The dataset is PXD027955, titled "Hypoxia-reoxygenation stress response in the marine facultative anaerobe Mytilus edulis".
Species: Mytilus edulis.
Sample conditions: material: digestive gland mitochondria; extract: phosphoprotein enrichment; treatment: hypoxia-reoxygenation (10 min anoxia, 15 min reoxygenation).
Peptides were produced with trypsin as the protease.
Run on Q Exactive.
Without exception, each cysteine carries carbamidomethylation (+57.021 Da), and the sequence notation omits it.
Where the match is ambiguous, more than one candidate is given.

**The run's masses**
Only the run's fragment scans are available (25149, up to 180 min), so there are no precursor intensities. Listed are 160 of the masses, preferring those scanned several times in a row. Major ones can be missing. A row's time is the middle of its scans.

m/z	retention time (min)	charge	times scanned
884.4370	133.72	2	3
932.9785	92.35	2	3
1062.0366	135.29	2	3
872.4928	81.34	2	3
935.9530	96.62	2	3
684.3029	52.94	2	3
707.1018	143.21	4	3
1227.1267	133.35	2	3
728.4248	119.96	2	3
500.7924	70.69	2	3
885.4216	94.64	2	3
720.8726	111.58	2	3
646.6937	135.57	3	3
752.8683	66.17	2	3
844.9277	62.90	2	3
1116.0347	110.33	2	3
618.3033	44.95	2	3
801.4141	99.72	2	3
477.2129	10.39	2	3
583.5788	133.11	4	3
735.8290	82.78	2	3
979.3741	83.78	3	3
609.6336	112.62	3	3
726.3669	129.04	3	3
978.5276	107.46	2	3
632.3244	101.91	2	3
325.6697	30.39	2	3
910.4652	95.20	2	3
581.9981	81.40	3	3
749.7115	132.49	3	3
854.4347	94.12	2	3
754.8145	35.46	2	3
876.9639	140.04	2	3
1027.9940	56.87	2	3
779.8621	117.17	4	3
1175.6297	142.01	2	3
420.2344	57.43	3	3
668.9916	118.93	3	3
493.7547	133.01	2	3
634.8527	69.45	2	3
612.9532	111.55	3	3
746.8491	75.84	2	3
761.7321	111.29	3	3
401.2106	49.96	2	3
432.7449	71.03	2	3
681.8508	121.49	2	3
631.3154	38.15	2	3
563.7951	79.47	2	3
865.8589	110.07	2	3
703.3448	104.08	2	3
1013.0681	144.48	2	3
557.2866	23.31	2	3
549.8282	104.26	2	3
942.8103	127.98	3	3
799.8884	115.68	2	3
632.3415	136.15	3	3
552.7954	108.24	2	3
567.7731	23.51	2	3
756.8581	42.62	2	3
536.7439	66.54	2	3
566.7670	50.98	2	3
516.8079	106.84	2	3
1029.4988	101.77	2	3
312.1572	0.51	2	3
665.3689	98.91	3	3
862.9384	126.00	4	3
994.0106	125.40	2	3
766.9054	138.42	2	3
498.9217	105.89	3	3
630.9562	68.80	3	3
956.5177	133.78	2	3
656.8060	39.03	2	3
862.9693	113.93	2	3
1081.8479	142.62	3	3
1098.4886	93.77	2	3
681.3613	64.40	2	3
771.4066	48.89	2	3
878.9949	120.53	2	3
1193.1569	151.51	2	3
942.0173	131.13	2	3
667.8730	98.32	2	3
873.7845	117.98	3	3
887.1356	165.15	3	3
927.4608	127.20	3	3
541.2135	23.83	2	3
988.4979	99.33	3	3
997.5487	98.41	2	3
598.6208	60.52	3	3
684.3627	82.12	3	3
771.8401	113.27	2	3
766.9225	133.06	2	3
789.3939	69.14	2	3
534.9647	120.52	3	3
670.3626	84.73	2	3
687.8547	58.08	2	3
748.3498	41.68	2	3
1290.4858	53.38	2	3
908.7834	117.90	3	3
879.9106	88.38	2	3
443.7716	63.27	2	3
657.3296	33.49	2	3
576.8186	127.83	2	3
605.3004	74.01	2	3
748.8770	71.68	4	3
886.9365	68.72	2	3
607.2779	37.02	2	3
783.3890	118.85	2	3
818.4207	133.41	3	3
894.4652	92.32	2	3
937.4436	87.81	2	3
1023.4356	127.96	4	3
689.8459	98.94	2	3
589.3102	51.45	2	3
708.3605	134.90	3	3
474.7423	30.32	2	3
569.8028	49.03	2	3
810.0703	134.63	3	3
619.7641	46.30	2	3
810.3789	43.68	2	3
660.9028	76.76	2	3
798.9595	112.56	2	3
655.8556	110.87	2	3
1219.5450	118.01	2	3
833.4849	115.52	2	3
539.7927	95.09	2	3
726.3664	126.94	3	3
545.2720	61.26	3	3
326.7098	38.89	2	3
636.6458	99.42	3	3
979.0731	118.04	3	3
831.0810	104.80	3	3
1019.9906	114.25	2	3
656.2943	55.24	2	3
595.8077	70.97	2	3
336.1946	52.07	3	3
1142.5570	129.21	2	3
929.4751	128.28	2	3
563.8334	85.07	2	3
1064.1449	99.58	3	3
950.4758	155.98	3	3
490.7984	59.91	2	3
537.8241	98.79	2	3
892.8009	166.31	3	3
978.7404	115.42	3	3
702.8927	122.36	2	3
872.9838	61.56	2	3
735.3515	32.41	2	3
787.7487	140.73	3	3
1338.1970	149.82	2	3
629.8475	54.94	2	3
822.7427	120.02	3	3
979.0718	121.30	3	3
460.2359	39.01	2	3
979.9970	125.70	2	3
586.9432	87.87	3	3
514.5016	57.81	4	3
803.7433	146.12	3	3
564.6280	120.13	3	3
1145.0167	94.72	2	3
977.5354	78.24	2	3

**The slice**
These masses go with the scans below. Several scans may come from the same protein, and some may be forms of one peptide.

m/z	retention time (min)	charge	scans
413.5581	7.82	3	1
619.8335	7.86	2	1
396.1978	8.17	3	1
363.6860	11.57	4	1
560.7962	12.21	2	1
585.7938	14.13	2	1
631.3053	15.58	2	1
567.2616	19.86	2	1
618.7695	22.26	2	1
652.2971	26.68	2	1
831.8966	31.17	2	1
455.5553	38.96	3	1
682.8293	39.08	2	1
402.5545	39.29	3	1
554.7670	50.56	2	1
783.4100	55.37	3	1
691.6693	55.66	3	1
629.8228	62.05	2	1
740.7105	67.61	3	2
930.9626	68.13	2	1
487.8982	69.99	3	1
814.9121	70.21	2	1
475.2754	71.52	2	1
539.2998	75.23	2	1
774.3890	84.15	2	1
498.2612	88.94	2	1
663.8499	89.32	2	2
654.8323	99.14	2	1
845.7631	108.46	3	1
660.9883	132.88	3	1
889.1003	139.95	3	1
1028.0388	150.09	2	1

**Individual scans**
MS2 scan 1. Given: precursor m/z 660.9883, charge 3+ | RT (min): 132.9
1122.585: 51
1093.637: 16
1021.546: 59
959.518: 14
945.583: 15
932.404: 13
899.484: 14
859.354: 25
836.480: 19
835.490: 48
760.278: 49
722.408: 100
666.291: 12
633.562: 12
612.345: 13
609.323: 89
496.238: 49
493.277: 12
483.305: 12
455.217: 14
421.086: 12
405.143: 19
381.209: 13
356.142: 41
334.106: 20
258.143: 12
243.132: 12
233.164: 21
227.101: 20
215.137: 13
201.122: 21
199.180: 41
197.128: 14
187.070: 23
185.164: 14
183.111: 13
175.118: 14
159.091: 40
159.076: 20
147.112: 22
Fragment matches: y1 +K at 147.112, y3 +SF at 381.209, y4 +D at 496.238, y5 +L at 609.323, y6 +L at 722.408, y7 +L at 835.490, y9 +GE at 1021.546, y10 +T at 1122.585, b2 +GE at 187.070, b3 +M(+15.99) at 334.106, b4 +A at 405.143, b7 +PEE at 760.278, b8 +V at 859.354, a2 at 159.076, internal VT-H2O at 183.111, internal VT at 201.122, internal EL-CO at 215.137, internal PE at 227.101, internal EL at 243.132, internal VTG at 258.143, internal PEE at 356.142
Top candidate: GEM(+15.99)APEEVTGELLLDSFK
Chance of being right: 99%

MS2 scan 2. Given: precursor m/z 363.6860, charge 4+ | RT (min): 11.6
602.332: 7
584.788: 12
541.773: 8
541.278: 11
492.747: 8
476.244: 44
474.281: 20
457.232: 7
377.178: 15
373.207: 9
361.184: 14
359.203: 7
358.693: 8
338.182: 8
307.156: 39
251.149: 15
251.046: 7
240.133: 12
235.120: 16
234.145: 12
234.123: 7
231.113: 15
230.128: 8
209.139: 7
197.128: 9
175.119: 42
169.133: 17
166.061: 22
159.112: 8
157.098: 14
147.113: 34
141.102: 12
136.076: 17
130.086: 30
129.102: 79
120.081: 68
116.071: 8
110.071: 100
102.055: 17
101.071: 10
Fragment matches: y1 +K at 147.113, y2 +S at 234.145, y8^2 at 457.232, y9^2 +A at 492.747, y10^2 +P at 541.278, y10^3 at 361.184, y11^2 +S at 584.788, y1-H2O at 129.102, y1-NH3 at 130.086, a2 at 157.098, immonium E at 102.055, immonium H at 110.071
Top candidate: SPVSPAHRDEAASK
Chance of being right: 90%

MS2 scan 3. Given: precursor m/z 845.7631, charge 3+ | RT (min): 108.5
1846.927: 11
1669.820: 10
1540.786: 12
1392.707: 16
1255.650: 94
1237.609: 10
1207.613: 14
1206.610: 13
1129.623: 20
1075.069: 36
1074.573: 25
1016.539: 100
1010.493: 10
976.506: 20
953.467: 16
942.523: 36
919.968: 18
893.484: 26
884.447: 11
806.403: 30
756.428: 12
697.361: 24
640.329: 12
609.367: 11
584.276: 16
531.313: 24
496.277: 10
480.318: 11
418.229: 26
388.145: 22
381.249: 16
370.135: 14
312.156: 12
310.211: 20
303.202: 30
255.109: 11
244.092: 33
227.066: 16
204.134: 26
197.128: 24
Fragment matches: y2 +GK at 204.134, y3 +V at 303.202, y4 +D at 418.229, y5 +I at 531.313, y9 at 942.523, y12 +PSE at 1255.650, y13 +H at 1392.707, y16^2 +VEF at 884.447, y17^2 +A at 919.968, y18^2 +L at 976.506, y20^2 +PV at 1074.573, b4 at 388.145, b3-H2O at 255.109, b4-H2O at 370.135, internal PV at 197.128, internal QD at 244.092, internal PVL at 310.211, internal DPV at 312.156, internal PVLA at 381.249, internal PVLAV at 480.318, internal PNSIID at 640.329, y20^2 13C at 1075.069
Top candidate: GSQDPVLAVEFHPSEPNSIIDVGK
Chance of being right: 90%

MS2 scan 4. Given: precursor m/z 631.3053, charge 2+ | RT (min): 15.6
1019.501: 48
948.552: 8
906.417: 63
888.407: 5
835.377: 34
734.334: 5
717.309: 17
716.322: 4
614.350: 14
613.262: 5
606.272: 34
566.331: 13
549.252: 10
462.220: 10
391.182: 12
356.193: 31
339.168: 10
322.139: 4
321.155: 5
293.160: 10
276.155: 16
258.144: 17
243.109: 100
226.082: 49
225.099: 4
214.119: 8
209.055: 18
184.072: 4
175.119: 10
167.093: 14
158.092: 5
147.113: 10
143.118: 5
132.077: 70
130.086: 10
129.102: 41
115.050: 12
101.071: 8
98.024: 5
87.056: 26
Fragment matches: y1 +K at 147.113, y2 +E at 276.155, y3 +D at 391.182, y4 +A at 462.220, y5 +S at 549.252, y6 +G at 606.272, y7 +Q at 734.334, y8 +T at 835.377, y9 +A at 906.417, y10 +I at 1019.501, b2 +NQ at 243.109, b3 +I at 356.193, y1-H2O at 129.102, y1-NH3 at 130.086, y2-H2O at 258.144, y7-H2O at 716.322, y7-NH3 at 717.309, y9-H2O at 888.407, b2-H2O at 225.099, b2-NH3 at 226.082, b3-NH3 at 339.168, a1 at 87.056, immonium Q at 101.071
Top candidate: NQIATQGSADEK
Chance of being right: 99%

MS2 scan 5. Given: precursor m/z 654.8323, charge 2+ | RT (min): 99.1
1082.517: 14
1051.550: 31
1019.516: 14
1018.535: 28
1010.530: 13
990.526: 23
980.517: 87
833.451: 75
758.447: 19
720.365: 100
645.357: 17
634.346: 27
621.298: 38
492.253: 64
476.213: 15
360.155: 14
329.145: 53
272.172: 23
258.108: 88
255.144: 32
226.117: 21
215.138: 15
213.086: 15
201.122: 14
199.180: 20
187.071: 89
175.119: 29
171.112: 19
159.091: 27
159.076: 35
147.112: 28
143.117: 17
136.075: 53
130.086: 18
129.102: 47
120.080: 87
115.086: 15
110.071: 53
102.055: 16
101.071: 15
Fragment matches: y1 +R at 175.119, y2 +P at 272.172, y4 +GY at 492.253, y5 +E at 621.298, y6 +V at 720.365, y7 +I at 833.451, y8 +F at 980.517, y9 +A at 1051.550, b2 +DA at 187.071, b3 +A at 258.108, b4 +A at 329.145, b5 +F at 476.213, y2-NH3 at 255.144, a2 at 159.076, immonium E at 102.055, immonium F at 120.080, immonium Y at 136.075
Top candidate: DAAAFIVEGYPR
Chance of being right: 99%

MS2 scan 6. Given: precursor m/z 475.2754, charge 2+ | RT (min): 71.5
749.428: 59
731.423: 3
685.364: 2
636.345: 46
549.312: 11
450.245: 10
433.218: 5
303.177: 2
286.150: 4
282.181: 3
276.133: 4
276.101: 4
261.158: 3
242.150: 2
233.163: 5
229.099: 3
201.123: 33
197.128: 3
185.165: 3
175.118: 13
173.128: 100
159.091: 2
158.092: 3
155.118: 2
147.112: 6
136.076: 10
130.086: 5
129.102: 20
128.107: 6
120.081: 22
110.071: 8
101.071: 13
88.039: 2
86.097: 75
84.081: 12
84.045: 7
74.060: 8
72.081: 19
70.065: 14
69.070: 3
Fragment matches: y1 +R at 175.118, y2 +Q at 303.177, y3 +F at 450.245, y4 +V at 549.312, y5 +S at 636.345, y6 +I at 749.428, b2 +TV at 201.123, y1-NH3 at 158.092, y2-NH3 at 286.150, y3-NH3 at 433.218, y6-H2O at 731.423, a1 at 74.060, a2 at 173.128, internal FQ at 276.133, immonium V at 72.081, immonium Q-NH3 at 84.045, immonium L/I at 86.097, immonium Q at 101.071, immonium F at 120.081
Top candidate: TVISVFQR
Chance of being right: 99%

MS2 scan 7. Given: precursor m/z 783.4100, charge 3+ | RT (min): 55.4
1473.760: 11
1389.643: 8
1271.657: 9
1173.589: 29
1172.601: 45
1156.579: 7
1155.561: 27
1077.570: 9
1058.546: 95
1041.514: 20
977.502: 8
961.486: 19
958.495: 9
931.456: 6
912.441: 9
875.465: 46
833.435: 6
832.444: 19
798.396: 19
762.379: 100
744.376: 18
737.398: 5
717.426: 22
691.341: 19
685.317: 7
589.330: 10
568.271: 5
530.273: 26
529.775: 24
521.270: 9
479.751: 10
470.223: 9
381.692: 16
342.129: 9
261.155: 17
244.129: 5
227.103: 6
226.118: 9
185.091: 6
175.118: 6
Fragment matches: y2 +NK at 261.155, y5 +SQL at 589.330, y6 +K at 717.426, y7 +D at 832.444, y8 +E at 961.486, y9 +P at 1058.546, y9^2 at 529.775, y10 +N at 1172.601, y11 +V at 1271.657, y13 +TT at 1473.760, b6 at 691.341, b7 +A at 762.379, b7^2 at 381.692, b8 +I at 875.465, b10 +TT at 1077.570, y2-NH3 at 244.129, y9-NH3 at 1041.514, y9-NH3^2 at 521.270, y10-NH3 at 1155.561, b7-H2O at 744.376, b9-H2O at 958.495, b9-H2O^2 at 479.751, b10-H2O^2 at 530.273, internal PE at 227.103, internal PED at 342.129, internal PEDK at 470.223, internal PEDKSQ at 685.317
Top candidate: KTCTSLAITTVNPEDKSQLNK
Chance of being right: 99%

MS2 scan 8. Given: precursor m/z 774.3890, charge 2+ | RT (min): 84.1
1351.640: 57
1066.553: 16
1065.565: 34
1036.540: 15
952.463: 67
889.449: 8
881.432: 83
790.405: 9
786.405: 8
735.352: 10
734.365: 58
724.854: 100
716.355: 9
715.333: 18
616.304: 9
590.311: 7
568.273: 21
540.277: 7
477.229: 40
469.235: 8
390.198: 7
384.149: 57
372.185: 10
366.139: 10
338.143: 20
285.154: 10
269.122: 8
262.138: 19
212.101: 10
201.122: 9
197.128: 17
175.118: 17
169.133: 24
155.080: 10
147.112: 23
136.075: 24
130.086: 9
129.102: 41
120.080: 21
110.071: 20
Fragment matches: y1 +K at 147.112, y2 +D at 262.138, y3 +Q at 390.198, y4 +S at 477.229, y5 +I at 590.311, y7 +GS at 734.365, y8 +F at 881.432, y9 +A at 952.463, y14 at 1351.640, y15^2 +P at 724.854, b2 +VP at 197.128, y1-H2O at 129.102, y1-NH3 at 130.086, y3-H2O at 372.185, y7-H2O at 716.355, a2 at 169.133, internal PG at 155.080, internal SI at 201.122, internal PGG at 212.101, internal PGGG at 269.122, internal PGGGD at 384.149, immonium F at 120.080
Top candidate: VPGGGDLAFGSISQDK
Chance of being right: 99%

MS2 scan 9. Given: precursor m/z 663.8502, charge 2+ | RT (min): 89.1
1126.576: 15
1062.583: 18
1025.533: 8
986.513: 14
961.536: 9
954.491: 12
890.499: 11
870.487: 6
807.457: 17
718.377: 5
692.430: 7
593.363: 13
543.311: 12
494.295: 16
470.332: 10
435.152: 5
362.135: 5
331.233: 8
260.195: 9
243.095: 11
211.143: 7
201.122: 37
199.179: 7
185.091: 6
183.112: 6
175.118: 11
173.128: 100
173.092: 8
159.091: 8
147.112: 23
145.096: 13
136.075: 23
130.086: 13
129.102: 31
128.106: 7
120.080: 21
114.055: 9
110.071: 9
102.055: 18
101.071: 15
Fragment matches: y1 +K at 147.112, y2 +L at 260.195, y3 +A at 331.233, y4 +Y at 494.295, y5 +V at 593.363, y6 +V at 692.430, y7 +D at 807.457, y8 +M(+15.99) at 954.491, y9 +A at 1025.533, y10 +T at 1126.576, b2 +TV at 201.122, y1-H2O at 129.102, y1-NH3 at 130.086, y8-CH4SO at 890.499, y9-CH4SO at 961.536, y10-CH4SO at 1062.583, b2-H2O at 183.112, a2 at 173.128, internal TA-CO at 145.096, internal TA at 173.092, internal M(+15.99)DV at 362.135, internal TAM(+15.99)D at 435.152, immonium Y at 136.075
Top candidate: TVTAM(+15.99)DVVYALK
Chance of being right: 99%

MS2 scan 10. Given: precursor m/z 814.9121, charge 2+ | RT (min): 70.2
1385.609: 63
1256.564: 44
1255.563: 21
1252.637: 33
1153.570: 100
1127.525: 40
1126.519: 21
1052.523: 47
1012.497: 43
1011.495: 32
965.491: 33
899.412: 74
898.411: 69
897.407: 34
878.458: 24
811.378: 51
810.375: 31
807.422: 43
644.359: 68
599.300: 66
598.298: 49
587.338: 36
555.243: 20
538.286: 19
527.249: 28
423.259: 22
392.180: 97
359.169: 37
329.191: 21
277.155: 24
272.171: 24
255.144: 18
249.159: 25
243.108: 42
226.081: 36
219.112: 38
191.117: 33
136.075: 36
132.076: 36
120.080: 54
Fragment matches: y5 at 587.338, y6 +G at 644.359, y7 +Y at 807.422, y8 +A at 878.458, y9 +S at 965.491, y10 +S at 1052.523, y11 +T at 1153.570, y12 +V at 1252.637, b2 +FA at 219.112, b4-H2O at 359.169, a2 at 191.117, immonium F at 120.080, immonium Y at 136.075
Top candidate: FAGTVTSSAYGPTLEK
Chance of being right: 99%

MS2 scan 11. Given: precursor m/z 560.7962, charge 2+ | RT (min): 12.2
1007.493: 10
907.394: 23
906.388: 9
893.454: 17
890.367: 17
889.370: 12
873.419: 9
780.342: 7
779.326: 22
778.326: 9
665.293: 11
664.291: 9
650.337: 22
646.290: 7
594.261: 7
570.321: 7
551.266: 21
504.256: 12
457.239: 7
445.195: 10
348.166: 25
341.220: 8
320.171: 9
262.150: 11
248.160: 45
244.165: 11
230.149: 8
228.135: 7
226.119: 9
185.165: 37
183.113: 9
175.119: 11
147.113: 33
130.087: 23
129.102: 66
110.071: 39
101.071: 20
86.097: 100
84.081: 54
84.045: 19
Fragment matches: y1 +K at 147.113, y2 +T at 248.160, y5 +TSD at 551.266, y6 +V at 650.337, y8 +DK at 893.454, y9 +N at 1007.493, y9^2 at 504.256, b2 +IN at 228.135, b5 +DKV at 570.321, b8 +TSD at 873.419, y1-H2O at 129.102, y1-NH3 at 130.087, y2-H2O at 230.149, internal NDKV at 457.239, immonium K-NH3 at 84.081, immonium L/I at 86.097
Top candidate: INDKVTSDTK
Chance of being right: 99%

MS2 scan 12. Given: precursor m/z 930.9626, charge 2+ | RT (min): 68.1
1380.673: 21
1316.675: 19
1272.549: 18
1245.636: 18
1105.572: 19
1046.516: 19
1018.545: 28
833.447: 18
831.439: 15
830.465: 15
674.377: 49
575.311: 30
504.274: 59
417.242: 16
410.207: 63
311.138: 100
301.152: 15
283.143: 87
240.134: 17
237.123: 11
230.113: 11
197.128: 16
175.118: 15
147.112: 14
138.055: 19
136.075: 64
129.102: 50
Fragment matches: y1 +K at 147.112, y5 at 417.242, y6 +S at 504.274, y7 +A at 575.311, y8 +V at 674.377, y10 +GV at 830.465, y12 +ST at 1018.545, y13 +S at 1105.572, y16 +AGM(+15.99) at 1380.673, b2 +YF at 311.138, b3 +V at 410.207, y1-H2O at 129.102, y15-CH4SO at 1245.636, y16-CH4SO at 1316.675, a2 at 283.143, immonium Y at 136.075
Top candidate: YFVAAGM(+15.99)SSTGVVASGGVGK
Chance of being right: 99%

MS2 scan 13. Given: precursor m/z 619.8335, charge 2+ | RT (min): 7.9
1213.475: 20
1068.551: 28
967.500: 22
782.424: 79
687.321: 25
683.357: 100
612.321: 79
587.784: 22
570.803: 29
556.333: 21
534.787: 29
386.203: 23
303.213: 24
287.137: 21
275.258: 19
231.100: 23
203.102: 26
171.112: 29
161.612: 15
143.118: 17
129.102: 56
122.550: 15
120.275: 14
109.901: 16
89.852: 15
Fragment matches: y2 +RK at 303.213, y5 +GHD at 612.321, y6 +A at 683.357, y7 +V at 782.424, y9 +GQ at 967.500, y10 +T at 1068.551, b2 +VA at 171.112, y1-H2O at 129.102, a2 at 143.118, internal TGQV at 386.203
Top candidate: VATGQVAGHDRK
Chance of being right: 99%

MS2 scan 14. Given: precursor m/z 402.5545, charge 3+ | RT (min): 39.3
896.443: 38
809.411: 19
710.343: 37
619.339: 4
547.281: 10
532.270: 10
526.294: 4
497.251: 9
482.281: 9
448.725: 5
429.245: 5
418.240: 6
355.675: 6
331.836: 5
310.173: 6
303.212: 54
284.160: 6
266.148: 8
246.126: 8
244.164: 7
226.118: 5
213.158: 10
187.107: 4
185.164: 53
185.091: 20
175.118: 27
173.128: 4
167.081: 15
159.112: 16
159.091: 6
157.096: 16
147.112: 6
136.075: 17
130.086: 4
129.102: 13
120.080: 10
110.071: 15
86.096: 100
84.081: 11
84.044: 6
Fragment matches: y1 +R at 175.118, y2 +K at 303.212, y3 +D at 418.240, y4 +E at 547.281, y5 +Y at 710.343, y5^2 at 355.675, y6 +V at 809.411, y7 +S at 896.443, y7^2 at 448.725, y8^2 +P at 497.251, y8^3 at 331.836, b2 +IV at 213.158, a2 at 185.164, internal PS-CO at 157.096, internal SV-CO at 159.112, internal PS-H2O at 167.081, internal PS at 185.091, internal SV at 187.107, internal VPS-H2O at 266.148, internal VPS at 284.160, immonium E-H2O at 84.044, immonium K-NH3 at 84.081, immonium L/I at 86.096, immonium Y at 136.075
Top candidate: IVPSVYEDKR
Chance of being right: 99%

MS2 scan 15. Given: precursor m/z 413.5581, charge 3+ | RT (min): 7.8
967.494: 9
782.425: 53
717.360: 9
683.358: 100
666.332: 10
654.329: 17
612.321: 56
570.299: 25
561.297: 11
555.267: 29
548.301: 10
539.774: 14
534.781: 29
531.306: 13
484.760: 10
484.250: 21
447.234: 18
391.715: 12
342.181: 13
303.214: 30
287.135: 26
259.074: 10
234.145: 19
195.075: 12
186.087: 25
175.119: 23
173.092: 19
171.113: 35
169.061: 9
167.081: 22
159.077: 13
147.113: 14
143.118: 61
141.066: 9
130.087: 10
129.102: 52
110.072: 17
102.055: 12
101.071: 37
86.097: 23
Same neutral mass as scan 13, in a different charge state and at about the same time. Recurring here: that scan's b2, y2, y5, y6 and y7.
Fragment matches: y1 +K at 147.113, y2 +R at 303.214, y5 +GHD at 612.321, y6 +A at 683.358, y6^2 at 342.181, y7 +V at 782.425, y7^2 at 391.715, y10^2 +TGQ at 534.781, y11^2 +A at 570.299, b2 +VA at 171.113, y1-H2O at 129.102, y1-NH3 at 130.087, y6-NH3 at 666.332, y8-NH3^2 at 447.234, y11-H2O^2 at 561.297, a2 at 143.118, internal TG-H2O at 141.066, internal TG at 159.077, internal AT at 173.092, internal GQ at 186.087, internal TGQ at 287.135, immonium Q at 101.071, immonium H at 110.072
Top candidate: VATGQVAGHDRK
Chance of being right: 99%

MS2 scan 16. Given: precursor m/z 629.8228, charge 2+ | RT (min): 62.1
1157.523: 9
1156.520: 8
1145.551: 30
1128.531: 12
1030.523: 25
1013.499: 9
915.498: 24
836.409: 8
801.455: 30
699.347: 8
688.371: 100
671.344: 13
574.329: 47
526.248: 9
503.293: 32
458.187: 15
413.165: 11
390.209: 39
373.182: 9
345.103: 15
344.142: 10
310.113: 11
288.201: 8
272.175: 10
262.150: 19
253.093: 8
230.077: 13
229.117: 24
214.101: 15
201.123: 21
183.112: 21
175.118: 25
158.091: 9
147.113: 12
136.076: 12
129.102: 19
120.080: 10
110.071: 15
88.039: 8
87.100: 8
Fragment matches: y1 +R at 175.118, y2 +S at 262.150, y3 +Q at 390.209, y4 +I at 503.293, y5 +A at 574.329, y6 +N at 688.371, y7 +L at 801.455, y8 +N at 915.498, y9 +D at 1030.523, y10 +D at 1145.551, b2 +ID at 229.117, b3 +D at 344.142, b4 +N at 458.187, y1-NH3 at 158.091, y3-NH3 at 373.182, y6-NH3 at 671.344, y9-NH3 at 1013.499, y10-NH3 at 1128.531, a2 at 201.123, internal DN at 230.077, internal DDN at 345.103, immonium D at 88.039
Top candidate: IDDNLNAIQSR
Chance of being right: 99%

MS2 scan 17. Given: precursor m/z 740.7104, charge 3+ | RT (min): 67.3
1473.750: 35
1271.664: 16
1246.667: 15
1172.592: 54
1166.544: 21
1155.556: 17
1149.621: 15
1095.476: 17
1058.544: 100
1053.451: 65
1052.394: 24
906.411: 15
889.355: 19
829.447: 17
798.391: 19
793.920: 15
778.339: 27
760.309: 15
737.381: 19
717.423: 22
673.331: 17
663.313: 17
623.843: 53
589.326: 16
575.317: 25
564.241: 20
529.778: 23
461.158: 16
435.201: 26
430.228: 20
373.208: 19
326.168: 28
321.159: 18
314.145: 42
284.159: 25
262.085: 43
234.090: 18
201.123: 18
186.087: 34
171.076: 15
Against scan 7, the neutral mass is about 128.10 Da lighter. The peaks in common include scan 7's y5, y6, y9, y9^2, y10, y11 and y13.
Fragment matches: y5 at 589.326, y6 +K at 717.423, y9 +PED at 1058.544, y9^2 at 529.778, y10 +N at 1172.592, y11 +V at 1271.664, y13 +TT at 1473.750, y13^2 at 737.381, y14^2 +I at 793.920, y15^2 +A at 829.447, b2 +TC at 262.085, y10-NH3 at 1155.556, a2 at 234.090, internal TSLA at 373.208
Top candidate: TCTSLAITTVNPEDKSQLNK
Chance of being right: 90%

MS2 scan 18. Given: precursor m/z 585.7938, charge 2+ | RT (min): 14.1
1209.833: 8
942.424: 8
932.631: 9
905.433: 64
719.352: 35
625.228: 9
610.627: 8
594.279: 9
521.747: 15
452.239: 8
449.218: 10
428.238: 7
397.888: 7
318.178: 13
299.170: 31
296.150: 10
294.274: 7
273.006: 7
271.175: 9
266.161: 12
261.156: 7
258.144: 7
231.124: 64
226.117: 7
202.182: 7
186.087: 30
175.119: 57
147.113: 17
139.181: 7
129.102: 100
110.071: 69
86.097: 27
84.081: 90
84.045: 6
Fragment matches: y1 +K at 147.113, y2 +N at 261.156, y3 +G at 318.178, y4 +M at 449.218, y8 at 719.352, y9 +W at 905.433, y10^2 +H at 521.747, b2 +KH at 266.161, b3 +W at 452.239, y1-H2O at 129.102, immonium K-NH3 at 84.081, immonium H at 110.071
Top candidate: KHWGGGVMGNK
Chance of being right: 99%

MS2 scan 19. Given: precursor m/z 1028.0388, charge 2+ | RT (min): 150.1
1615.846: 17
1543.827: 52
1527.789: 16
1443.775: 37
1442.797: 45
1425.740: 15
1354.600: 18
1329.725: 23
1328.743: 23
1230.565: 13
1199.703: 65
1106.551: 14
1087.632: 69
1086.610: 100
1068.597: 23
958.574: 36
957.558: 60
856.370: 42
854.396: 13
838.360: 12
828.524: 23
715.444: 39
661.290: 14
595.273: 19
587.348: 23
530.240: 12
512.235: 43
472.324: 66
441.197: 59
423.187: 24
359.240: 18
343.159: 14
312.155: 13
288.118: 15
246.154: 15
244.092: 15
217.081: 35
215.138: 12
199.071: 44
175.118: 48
Fragment matches: y1 +R at 175.118, y2 +A at 246.154, y3 +L at 359.240, y4 +L at 472.324, y5 +D at 587.348, y6 +K at 715.444, y7 +L at 828.524, y8 +E at 957.558, y9 +E at 1086.610, y10 +I at 1199.703, y11 +E at 1328.743, y12 +N at 1442.797, y13 +T at 1543.827, b3 +(-17.03)-QLS at 312.155, b4 +E at 441.197, b5 +A at 512.235, b8 +TNE at 856.370, y9-H2O at 1068.597, y12-NH3 at 1425.740, b4-H2O at 423.187, b6-H2O at 595.273, b8-H2O at 838.360, internal SE-H2O at 199.071, internal SE at 217.081, internal NE at 244.092, internal SEA at 288.118
Top candidate: (-17.03)-QLSEATNEIEELKDLLAR
Chance of being right: 99%

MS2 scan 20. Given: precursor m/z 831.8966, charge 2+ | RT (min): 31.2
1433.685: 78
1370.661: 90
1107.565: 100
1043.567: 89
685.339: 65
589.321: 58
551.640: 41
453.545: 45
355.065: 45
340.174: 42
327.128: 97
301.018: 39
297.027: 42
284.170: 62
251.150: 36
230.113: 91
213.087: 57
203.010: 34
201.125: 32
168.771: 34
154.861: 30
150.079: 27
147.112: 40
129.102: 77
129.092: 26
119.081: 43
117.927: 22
Fragment matches: y1 +K at 147.112, y2 +H at 284.170, y9 at 1107.565, y12 +PDN at 1433.685, b2 +TQ at 230.113, y1-H2O at 129.102, y9-CH4SO at 1043.567, b2-NH3 at 213.087, internal PDN at 327.128
Top candidate: TQPDNPDM(+15.99)THLIHK
Chance of being right: 90%

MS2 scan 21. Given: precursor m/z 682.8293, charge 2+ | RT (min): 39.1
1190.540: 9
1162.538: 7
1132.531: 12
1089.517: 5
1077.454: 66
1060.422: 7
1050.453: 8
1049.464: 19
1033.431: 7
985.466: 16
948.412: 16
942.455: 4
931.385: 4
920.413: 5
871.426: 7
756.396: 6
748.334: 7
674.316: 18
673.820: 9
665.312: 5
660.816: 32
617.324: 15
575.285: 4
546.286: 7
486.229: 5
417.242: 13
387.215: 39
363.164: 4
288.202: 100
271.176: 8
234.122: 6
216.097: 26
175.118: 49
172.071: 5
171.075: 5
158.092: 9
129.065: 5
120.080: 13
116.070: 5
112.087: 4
Fragment matches: y1 +R at 175.118, y2 +I at 288.202, y3 +E at 417.242, y4 +E at 546.286, y5 +A at 617.324, y6^2 +R at 387.215, y9^2 +FND at 575.285, b2 +TN at 216.097, b3 +F at 363.164, b6 +NDR at 748.334, b8 +AE at 948.412, b9 +E at 1077.454, b10 +I at 1190.540, y1-NH3 at 158.092, y2-NH3 at 271.176, y6-NH3 at 756.396, y7-NH3 at 871.426, y8-NH3 at 985.466, y9-NH3 at 1132.531, b8-NH3 at 931.385, b9-NH3 at 1060.422, a8 at 920.413, a9 at 1049.464, a10 at 1162.538, precursor-H2O^2 at 673.820, precursor-NH3^2 at 674.316, internal RAEE at 486.229, immonium R-NH3 at 112.087, immonium F at 120.080
Top candidate: TNFNDRAEEIR
Chance of being right: 99%

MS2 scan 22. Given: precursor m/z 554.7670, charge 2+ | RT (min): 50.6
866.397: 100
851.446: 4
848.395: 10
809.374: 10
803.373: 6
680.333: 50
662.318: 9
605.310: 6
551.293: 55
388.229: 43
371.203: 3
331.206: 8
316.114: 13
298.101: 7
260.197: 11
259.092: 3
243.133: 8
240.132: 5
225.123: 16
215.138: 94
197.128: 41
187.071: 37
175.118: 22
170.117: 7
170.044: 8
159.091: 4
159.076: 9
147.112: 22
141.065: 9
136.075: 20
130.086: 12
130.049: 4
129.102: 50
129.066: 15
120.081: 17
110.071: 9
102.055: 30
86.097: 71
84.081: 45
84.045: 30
Fragment matches: y1 +R at 175.118, y3 +GV at 331.206, y4 +G at 388.229, y5 +Y at 551.293, y6 +E at 680.333, y7 +E at 809.374, y8 +G at 866.397, b2 +EI at 243.133, y4-NH3 at 371.203, y6-H2O at 662.318, b2-H2O at 225.123, a1 at 102.055, a2 at 215.138, internal GE-CO at 159.076, internal GE at 187.071, internal EE at 259.092, internal GEE-H2O at 298.101, internal GEE at 316.114, immonium E-H2O at 84.045, immonium L/I at 86.097, immonium Y at 136.075
Top candidate: EIGEEYGGVR
Chance of being right: 99%

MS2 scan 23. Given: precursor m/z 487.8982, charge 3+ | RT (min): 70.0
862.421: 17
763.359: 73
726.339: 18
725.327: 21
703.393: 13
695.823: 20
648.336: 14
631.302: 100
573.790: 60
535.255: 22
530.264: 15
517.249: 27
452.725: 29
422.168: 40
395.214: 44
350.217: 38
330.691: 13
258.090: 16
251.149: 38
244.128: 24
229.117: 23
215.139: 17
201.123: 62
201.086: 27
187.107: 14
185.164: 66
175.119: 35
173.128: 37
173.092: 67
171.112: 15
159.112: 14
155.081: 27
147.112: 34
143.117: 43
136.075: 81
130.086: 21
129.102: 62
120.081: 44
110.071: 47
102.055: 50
Fragment matches: y1 +R at 175.119, y5^2 at 330.691, y6^2 +E at 395.214, y7^2 +D at 452.725, y8^2 +E at 517.249, y9^2 +L at 573.790, y10^2 +D at 631.302, y11^2 +E at 695.823, b2 +AE at 201.086, y4-NH3 at 530.264, a2 at 173.092, immonium E at 102.055
Top candidate: AEDLEDELSRER
Chance of being right: 99%

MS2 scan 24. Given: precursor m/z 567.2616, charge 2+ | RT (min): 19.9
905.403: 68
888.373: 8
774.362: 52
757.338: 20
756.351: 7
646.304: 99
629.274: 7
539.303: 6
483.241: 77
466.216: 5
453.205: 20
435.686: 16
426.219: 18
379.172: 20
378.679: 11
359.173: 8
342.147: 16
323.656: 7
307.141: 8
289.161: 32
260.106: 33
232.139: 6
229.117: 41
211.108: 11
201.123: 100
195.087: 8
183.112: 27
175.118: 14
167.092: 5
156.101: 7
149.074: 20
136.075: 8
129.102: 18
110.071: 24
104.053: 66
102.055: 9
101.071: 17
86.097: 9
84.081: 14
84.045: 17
Fragment matches: y1 +R at 175.118, y2 +G at 232.139, y3 +G at 289.161, y4 +H at 426.219, y5 +G at 483.241, y6 +Y at 646.304, y6^2 at 323.656, y7 +Q at 774.362, y8 +M at 905.403, y8^2 at 453.205, b2 +EV at 229.117, y5-NH3 at 466.216, y6-NH3 at 629.274, y7-NH3 at 757.338, y7-NH3^2 at 379.172, y8-NH3 at 888.373, b2-H2O at 211.108, b3-H2O at 342.147, a1 at 102.055, a2 at 201.123, internal GH-CO at 167.092, internal GH at 195.087, internal MQ at 260.106, internal VMQ at 359.173, immonium E-H2O at 84.045, immonium Q at 101.071, immonium M at 104.053, immonium H at 110.071, immonium Y at 136.075
Top candidate: EVMQYGHGGR
Chance of being right: 99%

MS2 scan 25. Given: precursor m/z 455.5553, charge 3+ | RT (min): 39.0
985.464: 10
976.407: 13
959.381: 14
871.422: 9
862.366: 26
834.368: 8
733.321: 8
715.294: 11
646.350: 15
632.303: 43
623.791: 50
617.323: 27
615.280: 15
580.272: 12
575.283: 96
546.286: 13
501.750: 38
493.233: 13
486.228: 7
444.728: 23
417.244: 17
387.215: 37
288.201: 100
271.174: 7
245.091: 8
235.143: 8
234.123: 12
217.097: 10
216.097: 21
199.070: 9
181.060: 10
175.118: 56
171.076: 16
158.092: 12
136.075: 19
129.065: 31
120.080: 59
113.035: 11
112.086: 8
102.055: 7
Same neutral mass as scan 21, at another charge and at about the same time. The peaks in common include scan 21's b2, y1, y2, y3, y4, y5, y6^2 and y9^2.
Fragment matches: y1 +R at 175.118, y2 +I at 288.201, y3 +E at 417.244, y4 +E at 546.286, y5 +A at 617.323, y6^2 +R at 387.215, y7^2 +D at 444.728, y8^2 +N at 501.750, y9^2 +F at 575.283, y10^2 +N at 632.303, b2 +TN at 216.097, y1-NH3 at 158.092, y2-NH3 at 271.174, y7-NH3 at 871.422, y8-NH3 at 985.464, y8-NH3^2 at 493.233, y10-NH3^2 at 623.791, b2-NH3 at 199.070, internal RAEE at 486.228, immonium E at 102.055, immonium R-NH3 at 112.086, immonium F at 120.080
Top candidate: TNFNDRAEEIR
Chance of being right: 99%

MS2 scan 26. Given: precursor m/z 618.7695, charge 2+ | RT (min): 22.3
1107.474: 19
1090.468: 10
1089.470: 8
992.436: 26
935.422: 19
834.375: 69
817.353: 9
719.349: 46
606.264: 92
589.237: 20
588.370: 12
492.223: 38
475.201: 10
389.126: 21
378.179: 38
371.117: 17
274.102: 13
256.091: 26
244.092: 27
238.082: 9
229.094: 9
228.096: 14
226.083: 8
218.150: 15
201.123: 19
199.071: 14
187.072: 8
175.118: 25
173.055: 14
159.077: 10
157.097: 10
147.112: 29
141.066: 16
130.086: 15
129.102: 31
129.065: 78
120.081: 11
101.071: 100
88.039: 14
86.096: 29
Fragment matches: y1 +K at 147.112, y2 +A at 218.150, y3 +C at 378.179, y4 +N at 492.223, y5 +N at 606.264, y6 +I at 719.349, y7 +D at 834.375, y8 +T at 935.422, y9 +G at 992.436, y10 +D at 1107.474, b2 +GA at 129.065, b3 +D at 244.092, y1-H2O at 129.102, y1-NH3 at 130.086, y2-NH3 at 201.123, y5-NH3 at 589.237, y7-NH3 at 817.353, b3-H2O at 226.083, a2 at 101.071, internal GT-H2O at 141.066, internal GT at 159.077, internal DG at 173.055, internal AD at 187.072, internal NN at 229.094, internal DGT-H2O at 256.091, internal DGT at 274.102, internal DGTD at 389.126, immonium L/I at 86.096, immonium D at 88.039
Top candidate: GADGTDINNCAK with an M+1 precursor
Chance of being right: 99%

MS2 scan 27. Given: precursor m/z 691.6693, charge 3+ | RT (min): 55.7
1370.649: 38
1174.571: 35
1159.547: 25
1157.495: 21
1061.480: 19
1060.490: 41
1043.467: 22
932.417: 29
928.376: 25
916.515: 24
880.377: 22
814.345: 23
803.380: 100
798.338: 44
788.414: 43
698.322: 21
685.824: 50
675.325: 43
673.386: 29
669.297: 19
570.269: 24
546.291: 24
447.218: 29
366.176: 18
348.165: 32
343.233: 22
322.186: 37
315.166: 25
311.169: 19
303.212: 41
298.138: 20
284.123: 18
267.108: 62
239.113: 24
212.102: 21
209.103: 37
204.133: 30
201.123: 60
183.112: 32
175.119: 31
Fragment matches: y2 +GK at 204.133, y4 +NE at 447.218, y5 +V at 546.291, y6 +E at 675.325, y7 +I at 788.414, y8 +K at 916.515, b2 +HE at 267.108, b3 +V at 366.176, b4^2 +G at 212.102, b5 +F at 570.269, b6 +Q at 698.322, b8 +DD at 928.376, b10 +TQ at 1157.495, y3-H2O at 315.166, b3-H2O at 348.165, a2 at 239.113
Top candidate: HEVGFQDDTQKIEVNEGK
Chance of being right: 99%

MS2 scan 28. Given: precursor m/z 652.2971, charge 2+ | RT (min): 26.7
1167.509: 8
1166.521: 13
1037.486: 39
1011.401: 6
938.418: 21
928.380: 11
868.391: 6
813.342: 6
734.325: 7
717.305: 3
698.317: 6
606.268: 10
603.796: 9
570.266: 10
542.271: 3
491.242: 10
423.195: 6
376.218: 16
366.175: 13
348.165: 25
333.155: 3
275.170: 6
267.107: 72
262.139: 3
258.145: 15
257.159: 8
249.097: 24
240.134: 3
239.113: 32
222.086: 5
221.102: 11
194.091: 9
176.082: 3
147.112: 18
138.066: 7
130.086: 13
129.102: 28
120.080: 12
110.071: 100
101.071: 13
Compared with scan 27, this peptide measures about 769.41 Da lighter. Shared peaks include that scan's b2, b3, b5, b6 and b8. Moved by the same mass: that scan's y8 to 147.112 (y1 here).
Fragment matches: y1 +K at 147.112, y2 +Q at 275.170, y3 +T at 376.218, y4 +D at 491.242, y5 +D at 606.268, y6 +Q at 734.325, y8 +GF at 938.418, y9 +V at 1037.486, y10 +E at 1166.521, b2 +HE at 267.107, b3 +V at 366.175, b4 +G at 423.195, b5 +F at 570.266, b6 +Q at 698.317, b7 +D at 813.342, b8 +D at 928.380, y1-H2O at 129.102, y1-NH3 at 130.086, y2-H2O at 257.159, y2-NH3 at 258.145, y6-NH3 at 717.305, b2-H2O at 249.097, b3-H2O at 348.165, b9-H2O at 1011.401, a2 at 239.113, a5 at 542.271, internal GFQ at 333.155, immonium Q at 101.071, immonium H at 110.071, immonium F at 120.080
Top candidate: HEVGFQDDTQK
Chance of being right: 99%

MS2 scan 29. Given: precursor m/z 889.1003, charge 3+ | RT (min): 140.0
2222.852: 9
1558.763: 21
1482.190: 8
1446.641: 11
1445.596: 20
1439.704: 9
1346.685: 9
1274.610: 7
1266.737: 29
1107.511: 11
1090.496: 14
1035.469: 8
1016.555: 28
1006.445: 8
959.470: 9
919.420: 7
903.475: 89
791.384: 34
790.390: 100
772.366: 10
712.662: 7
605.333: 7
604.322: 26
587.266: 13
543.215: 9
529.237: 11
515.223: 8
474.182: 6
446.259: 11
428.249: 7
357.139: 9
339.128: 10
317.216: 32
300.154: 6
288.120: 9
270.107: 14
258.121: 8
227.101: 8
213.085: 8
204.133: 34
Fragment matches: y2 +GK at 204.133, y3 +I at 317.216, y4 +E at 446.259, y6 +SA at 604.322, y8 +GE at 790.390, y9 +L at 903.475, y10 +I at 1016.555, y13 +GSW at 1346.685, y15 +PD at 1558.763, b7 at 772.366, b9 +SF at 1006.445, b10 +T at 1107.511, y4-H2O at 428.249, b2-H2O at 258.121, b5-NH3 at 529.237, b10-NH3 at 1090.496, b14-H2O at 1445.596, internal PD at 213.085, internal PE at 227.101, internal PDG at 270.107, internal LGE at 300.154, internal PDGS at 357.139, internal PDGSW at 543.215
Top candidate: QFVNGPESFTPDGSWILGESAEIGK
Chance of being right: 90%

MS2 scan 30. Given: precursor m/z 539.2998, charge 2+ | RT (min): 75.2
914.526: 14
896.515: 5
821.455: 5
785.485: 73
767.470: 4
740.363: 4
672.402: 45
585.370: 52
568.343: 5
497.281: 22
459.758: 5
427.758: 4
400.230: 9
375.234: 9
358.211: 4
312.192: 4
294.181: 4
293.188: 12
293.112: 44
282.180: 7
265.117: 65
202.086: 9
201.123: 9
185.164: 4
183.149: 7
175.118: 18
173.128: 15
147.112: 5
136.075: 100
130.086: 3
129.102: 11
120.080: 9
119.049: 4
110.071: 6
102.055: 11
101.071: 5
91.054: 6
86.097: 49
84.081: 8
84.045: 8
Fragment matches: y1 +R at 175.118, y3 +TV at 375.234, y5 +PI at 585.370, y5^2 at 293.188, y6 +S at 672.402, y7 +L at 785.485, y8 +E at 914.526, b2 +YE at 293.112, y3-NH3 at 358.211, y5-NH3 at 568.343, y7-H2O at 767.470, y8-H2O at 896.515, a2 at 265.117, internal LS-CO at 173.128, internal LS at 201.123, internal PIT-H2O at 294.181, internal PIT at 312.192, immonium E-H2O at 84.045, immonium L/I at 86.097, immonium E at 102.055, immonium Y at 136.075
Top candidate: YELSPITVR
Chance of being right: 99%

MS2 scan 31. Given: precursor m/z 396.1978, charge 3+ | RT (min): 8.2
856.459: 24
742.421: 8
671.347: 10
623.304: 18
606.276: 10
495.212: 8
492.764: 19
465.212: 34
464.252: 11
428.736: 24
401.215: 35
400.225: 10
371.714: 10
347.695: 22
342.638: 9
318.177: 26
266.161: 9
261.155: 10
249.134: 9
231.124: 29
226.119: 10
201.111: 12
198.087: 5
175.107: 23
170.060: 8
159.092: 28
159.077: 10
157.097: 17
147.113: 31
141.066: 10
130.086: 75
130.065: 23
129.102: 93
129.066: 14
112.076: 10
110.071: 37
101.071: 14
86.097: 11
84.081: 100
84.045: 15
Against scan 18, this peptide measures about 16.00 Da heavier. Shared peaks include that scan's b2, y1, y2 and y3. Shifted by that mass: scan 18's y4 to 465.212.
Fragment matches: y1 +K at 147.113, y2 +N at 261.155, y3 +G at 318.177, y4 +M(+15.99) at 465.212, b2 +KH at 266.161, b6 at 623.304, y1-H2O at 129.102, y1-NH3 at 130.086, y4-CH4SO at 401.215, y8-CH4SO at 671.347, b2-NH3 at 249.134, b6-NH3 at 606.276, immonium K-NH3 at 84.081, immonium H at 110.071, immonium W at 159.092
Top candidate: KHWGGGVM(+15.99)GNK
Chance of being right: 99%

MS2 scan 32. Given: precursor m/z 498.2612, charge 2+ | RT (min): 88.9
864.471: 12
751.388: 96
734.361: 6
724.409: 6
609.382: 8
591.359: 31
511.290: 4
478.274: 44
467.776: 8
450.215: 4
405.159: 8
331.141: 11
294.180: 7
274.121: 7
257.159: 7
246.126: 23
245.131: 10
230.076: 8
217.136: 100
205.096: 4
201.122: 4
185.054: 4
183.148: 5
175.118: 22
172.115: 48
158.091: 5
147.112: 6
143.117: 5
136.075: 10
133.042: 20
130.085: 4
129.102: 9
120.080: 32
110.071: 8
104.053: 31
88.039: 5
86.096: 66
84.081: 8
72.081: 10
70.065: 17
Fragment matches: y1 +R at 175.118, y4 +GFV at 478.274, y5 +L at 591.359, y6 +C at 751.388, y7 +I at 864.471, b2 +MI at 245.131, b3 +C at 405.159, y1-NH3 at 158.091, y2-NH3 at 257.159, y6-NH3 at 734.361, a2 at 217.136, internal GF at 205.096, internal IC-CO at 246.126, internal IC at 274.121, internal CLG at 331.141, immonium V at 72.081, immonium L/I at 86.096, immonium M at 104.053, immonium F at 120.080, immonium C(cam) at 133.042
Top candidate: MICLGFVR
Chance of being right: 99%

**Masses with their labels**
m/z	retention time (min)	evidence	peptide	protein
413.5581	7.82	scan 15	VATGQVAGHDRK	EML1_2 (A0A8S3VAL6)
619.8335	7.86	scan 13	VATGQVAGHDRK	EML1_2 (A0A8S3VAL6)
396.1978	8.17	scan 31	KHWGGGVM(+15.99)GNK	60S ribosomal protein L7a (A0A8S3V1V0)
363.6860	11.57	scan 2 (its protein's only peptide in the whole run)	SPVSPAHRDEAASK	EIF4B (A0A8S3UMF0) (rests on one peptide)
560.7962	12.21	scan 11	INDKVTSDTK	Adk (A0A8S3S612)
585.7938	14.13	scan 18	KHWGGGVMGNK	60S ribosomal protein L7a (A0A8S3V1V0)
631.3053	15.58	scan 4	NQIATQGSADEK	Adk (A0A8S3S612)
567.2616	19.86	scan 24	EVMQYGHGGR	ERGIC1 (A0A8S3QZH7)
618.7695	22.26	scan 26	GADGTDINNCAK with an M+1 precursor	EML1_2 (A0A8S3VAL6)
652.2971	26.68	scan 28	HEVGFQDDTQK	ERGIC1 (A0A8S3QZH7)
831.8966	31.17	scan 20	TQPDNPDM(+15.99)THLIHK	ERGIC1 (A0A8S3QZH7)
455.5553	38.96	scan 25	TNFNDRAEEIR	60S ribosomal protein L7a (A0A8S3V1V0)
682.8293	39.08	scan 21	TNFNDRAEEIR	60S ribosomal protein L7a (A0A8S3V1V0)
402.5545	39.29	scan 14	IVPSVYEDKR	ERGIC1 (A0A8S3QZH7)
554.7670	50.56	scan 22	EIGEEYGGVR	EML1_2 (A0A8S3VAL6)
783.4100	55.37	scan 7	KTCTSLAITTVNPEDKSQLNK	60S ribosomal protein L7a (A0A8S3V1V0)
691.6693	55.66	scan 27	HEVGFQDDTQKIEVNEGK	ERGIC1 (A0A8S3QZH7)
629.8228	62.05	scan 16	IDDNLNAIQSR	Adk (A0A8S3S612)
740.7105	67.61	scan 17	TCTSLAITTVNPEDKSQLNK	60S ribosomal protein L7a (A0A8S3V1V0)
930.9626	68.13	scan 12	YFVAAGM(+15.99)SSTGVVASGGVGK	PDPR (A0A8S3T426)
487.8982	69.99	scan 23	AEDLEDELSRER	Formin-like protein 1,Formin-like protein 2,Formin-like protein,Formin-like protein 3 (A0A8S3TRM0)
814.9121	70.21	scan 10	FAGTVTSSAYGPTLEK	PDPR (A0A8S3T426)
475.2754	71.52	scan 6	TVISVFQR	Polypeptide N-acetylgalactosaminyltransferase (A0A8S3PXW3)
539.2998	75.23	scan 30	YELSPITVR	ERGIC1 (A0A8S3QZH7)
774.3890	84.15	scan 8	VPGGGDLAFGSISQDK	Polypeptide N-acetylgalactosaminyltransferase (A0A8S3PXW3)
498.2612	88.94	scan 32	MICLGFVR	PDPR (A0A8S3T426)
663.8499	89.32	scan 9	TVTAM(+15.99)DVVYALK	Histone H4 (Q7K8C0)
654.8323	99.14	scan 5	DAAAFIVEGYPR	Adk (A0A8S3S612)
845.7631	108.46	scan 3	GSQDPVLAVEFHPSEPNSIIDVGK	EML1_2 (A0A8S3VAL6)
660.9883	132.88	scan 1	GEM(+15.99)APEEVTGELLLDSFK	Adk (A0A8S3S612)
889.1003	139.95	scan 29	QFVNGPESFTPDGSWILGESAEIGK	PDPR (A0A8S3T426)
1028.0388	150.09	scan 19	(-17.03)-QLSEATNEIEELKDLLAR	Formin-like protein 1,Formin-like protein 2,Formin-like protein,Formin-like protein 3 (A0A8S3TRM0)

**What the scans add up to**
- Scans 1, 4, 5, 11 and 16: 5 peptides of Adk (MEDL_29459, A0A8S3S612). These scans cover residues 141-150, 222-239, 460-471, 503-514 and 556-566 of its 845 residues.
- Scans 3, 13, 15, 22 and 26: 4 peptides of EML1_2 (MEDL_64875, A0A8S3VAL6). These scans cover residues 13-24, 103-126, 197-206 and 504-515 of its 588 residues.
- Scans 6 and 8: 2 peptides of Polypeptide N-acetylgalactosaminyltransferase (MEDL_2919, A0A8S3PXW3). These scans cover residues 174-181 and 458-473 of its 591 residues.
- Scans 7, 17, 18, 21, 25 and 31: 4 peptides of 60S ribosomal protein L7a (MEDL_62980, A0A8S3V1V0). These scans cover residues 197-217 and 224-245 of its 266 residues.
- Scans 10, 12, 29 and 32: 4 peptides of PDPR (MEDL_41293, A0A8S3T426). These scans cover residues 223-267 and 464-487 of its 547 residues.
- Scans 14, 20, 24, 27, 28 and 30: 6 peptides of ERGIC1 (MEDL_16667, A0A8S3QZH7). These scans cover residues 95-112, 138-151, 191-200, 250-259 and 268-276 of its 325 residues.
- Scans 19 and 23: 2 peptides of Formin-like protein 1,Formin-like protein 2,Formin-like protein,Formin-like protein 3 (MEDL_46548, A0A8S3TRM0). These scans cover residues 470-481 and 501-518 of its 1092 residues.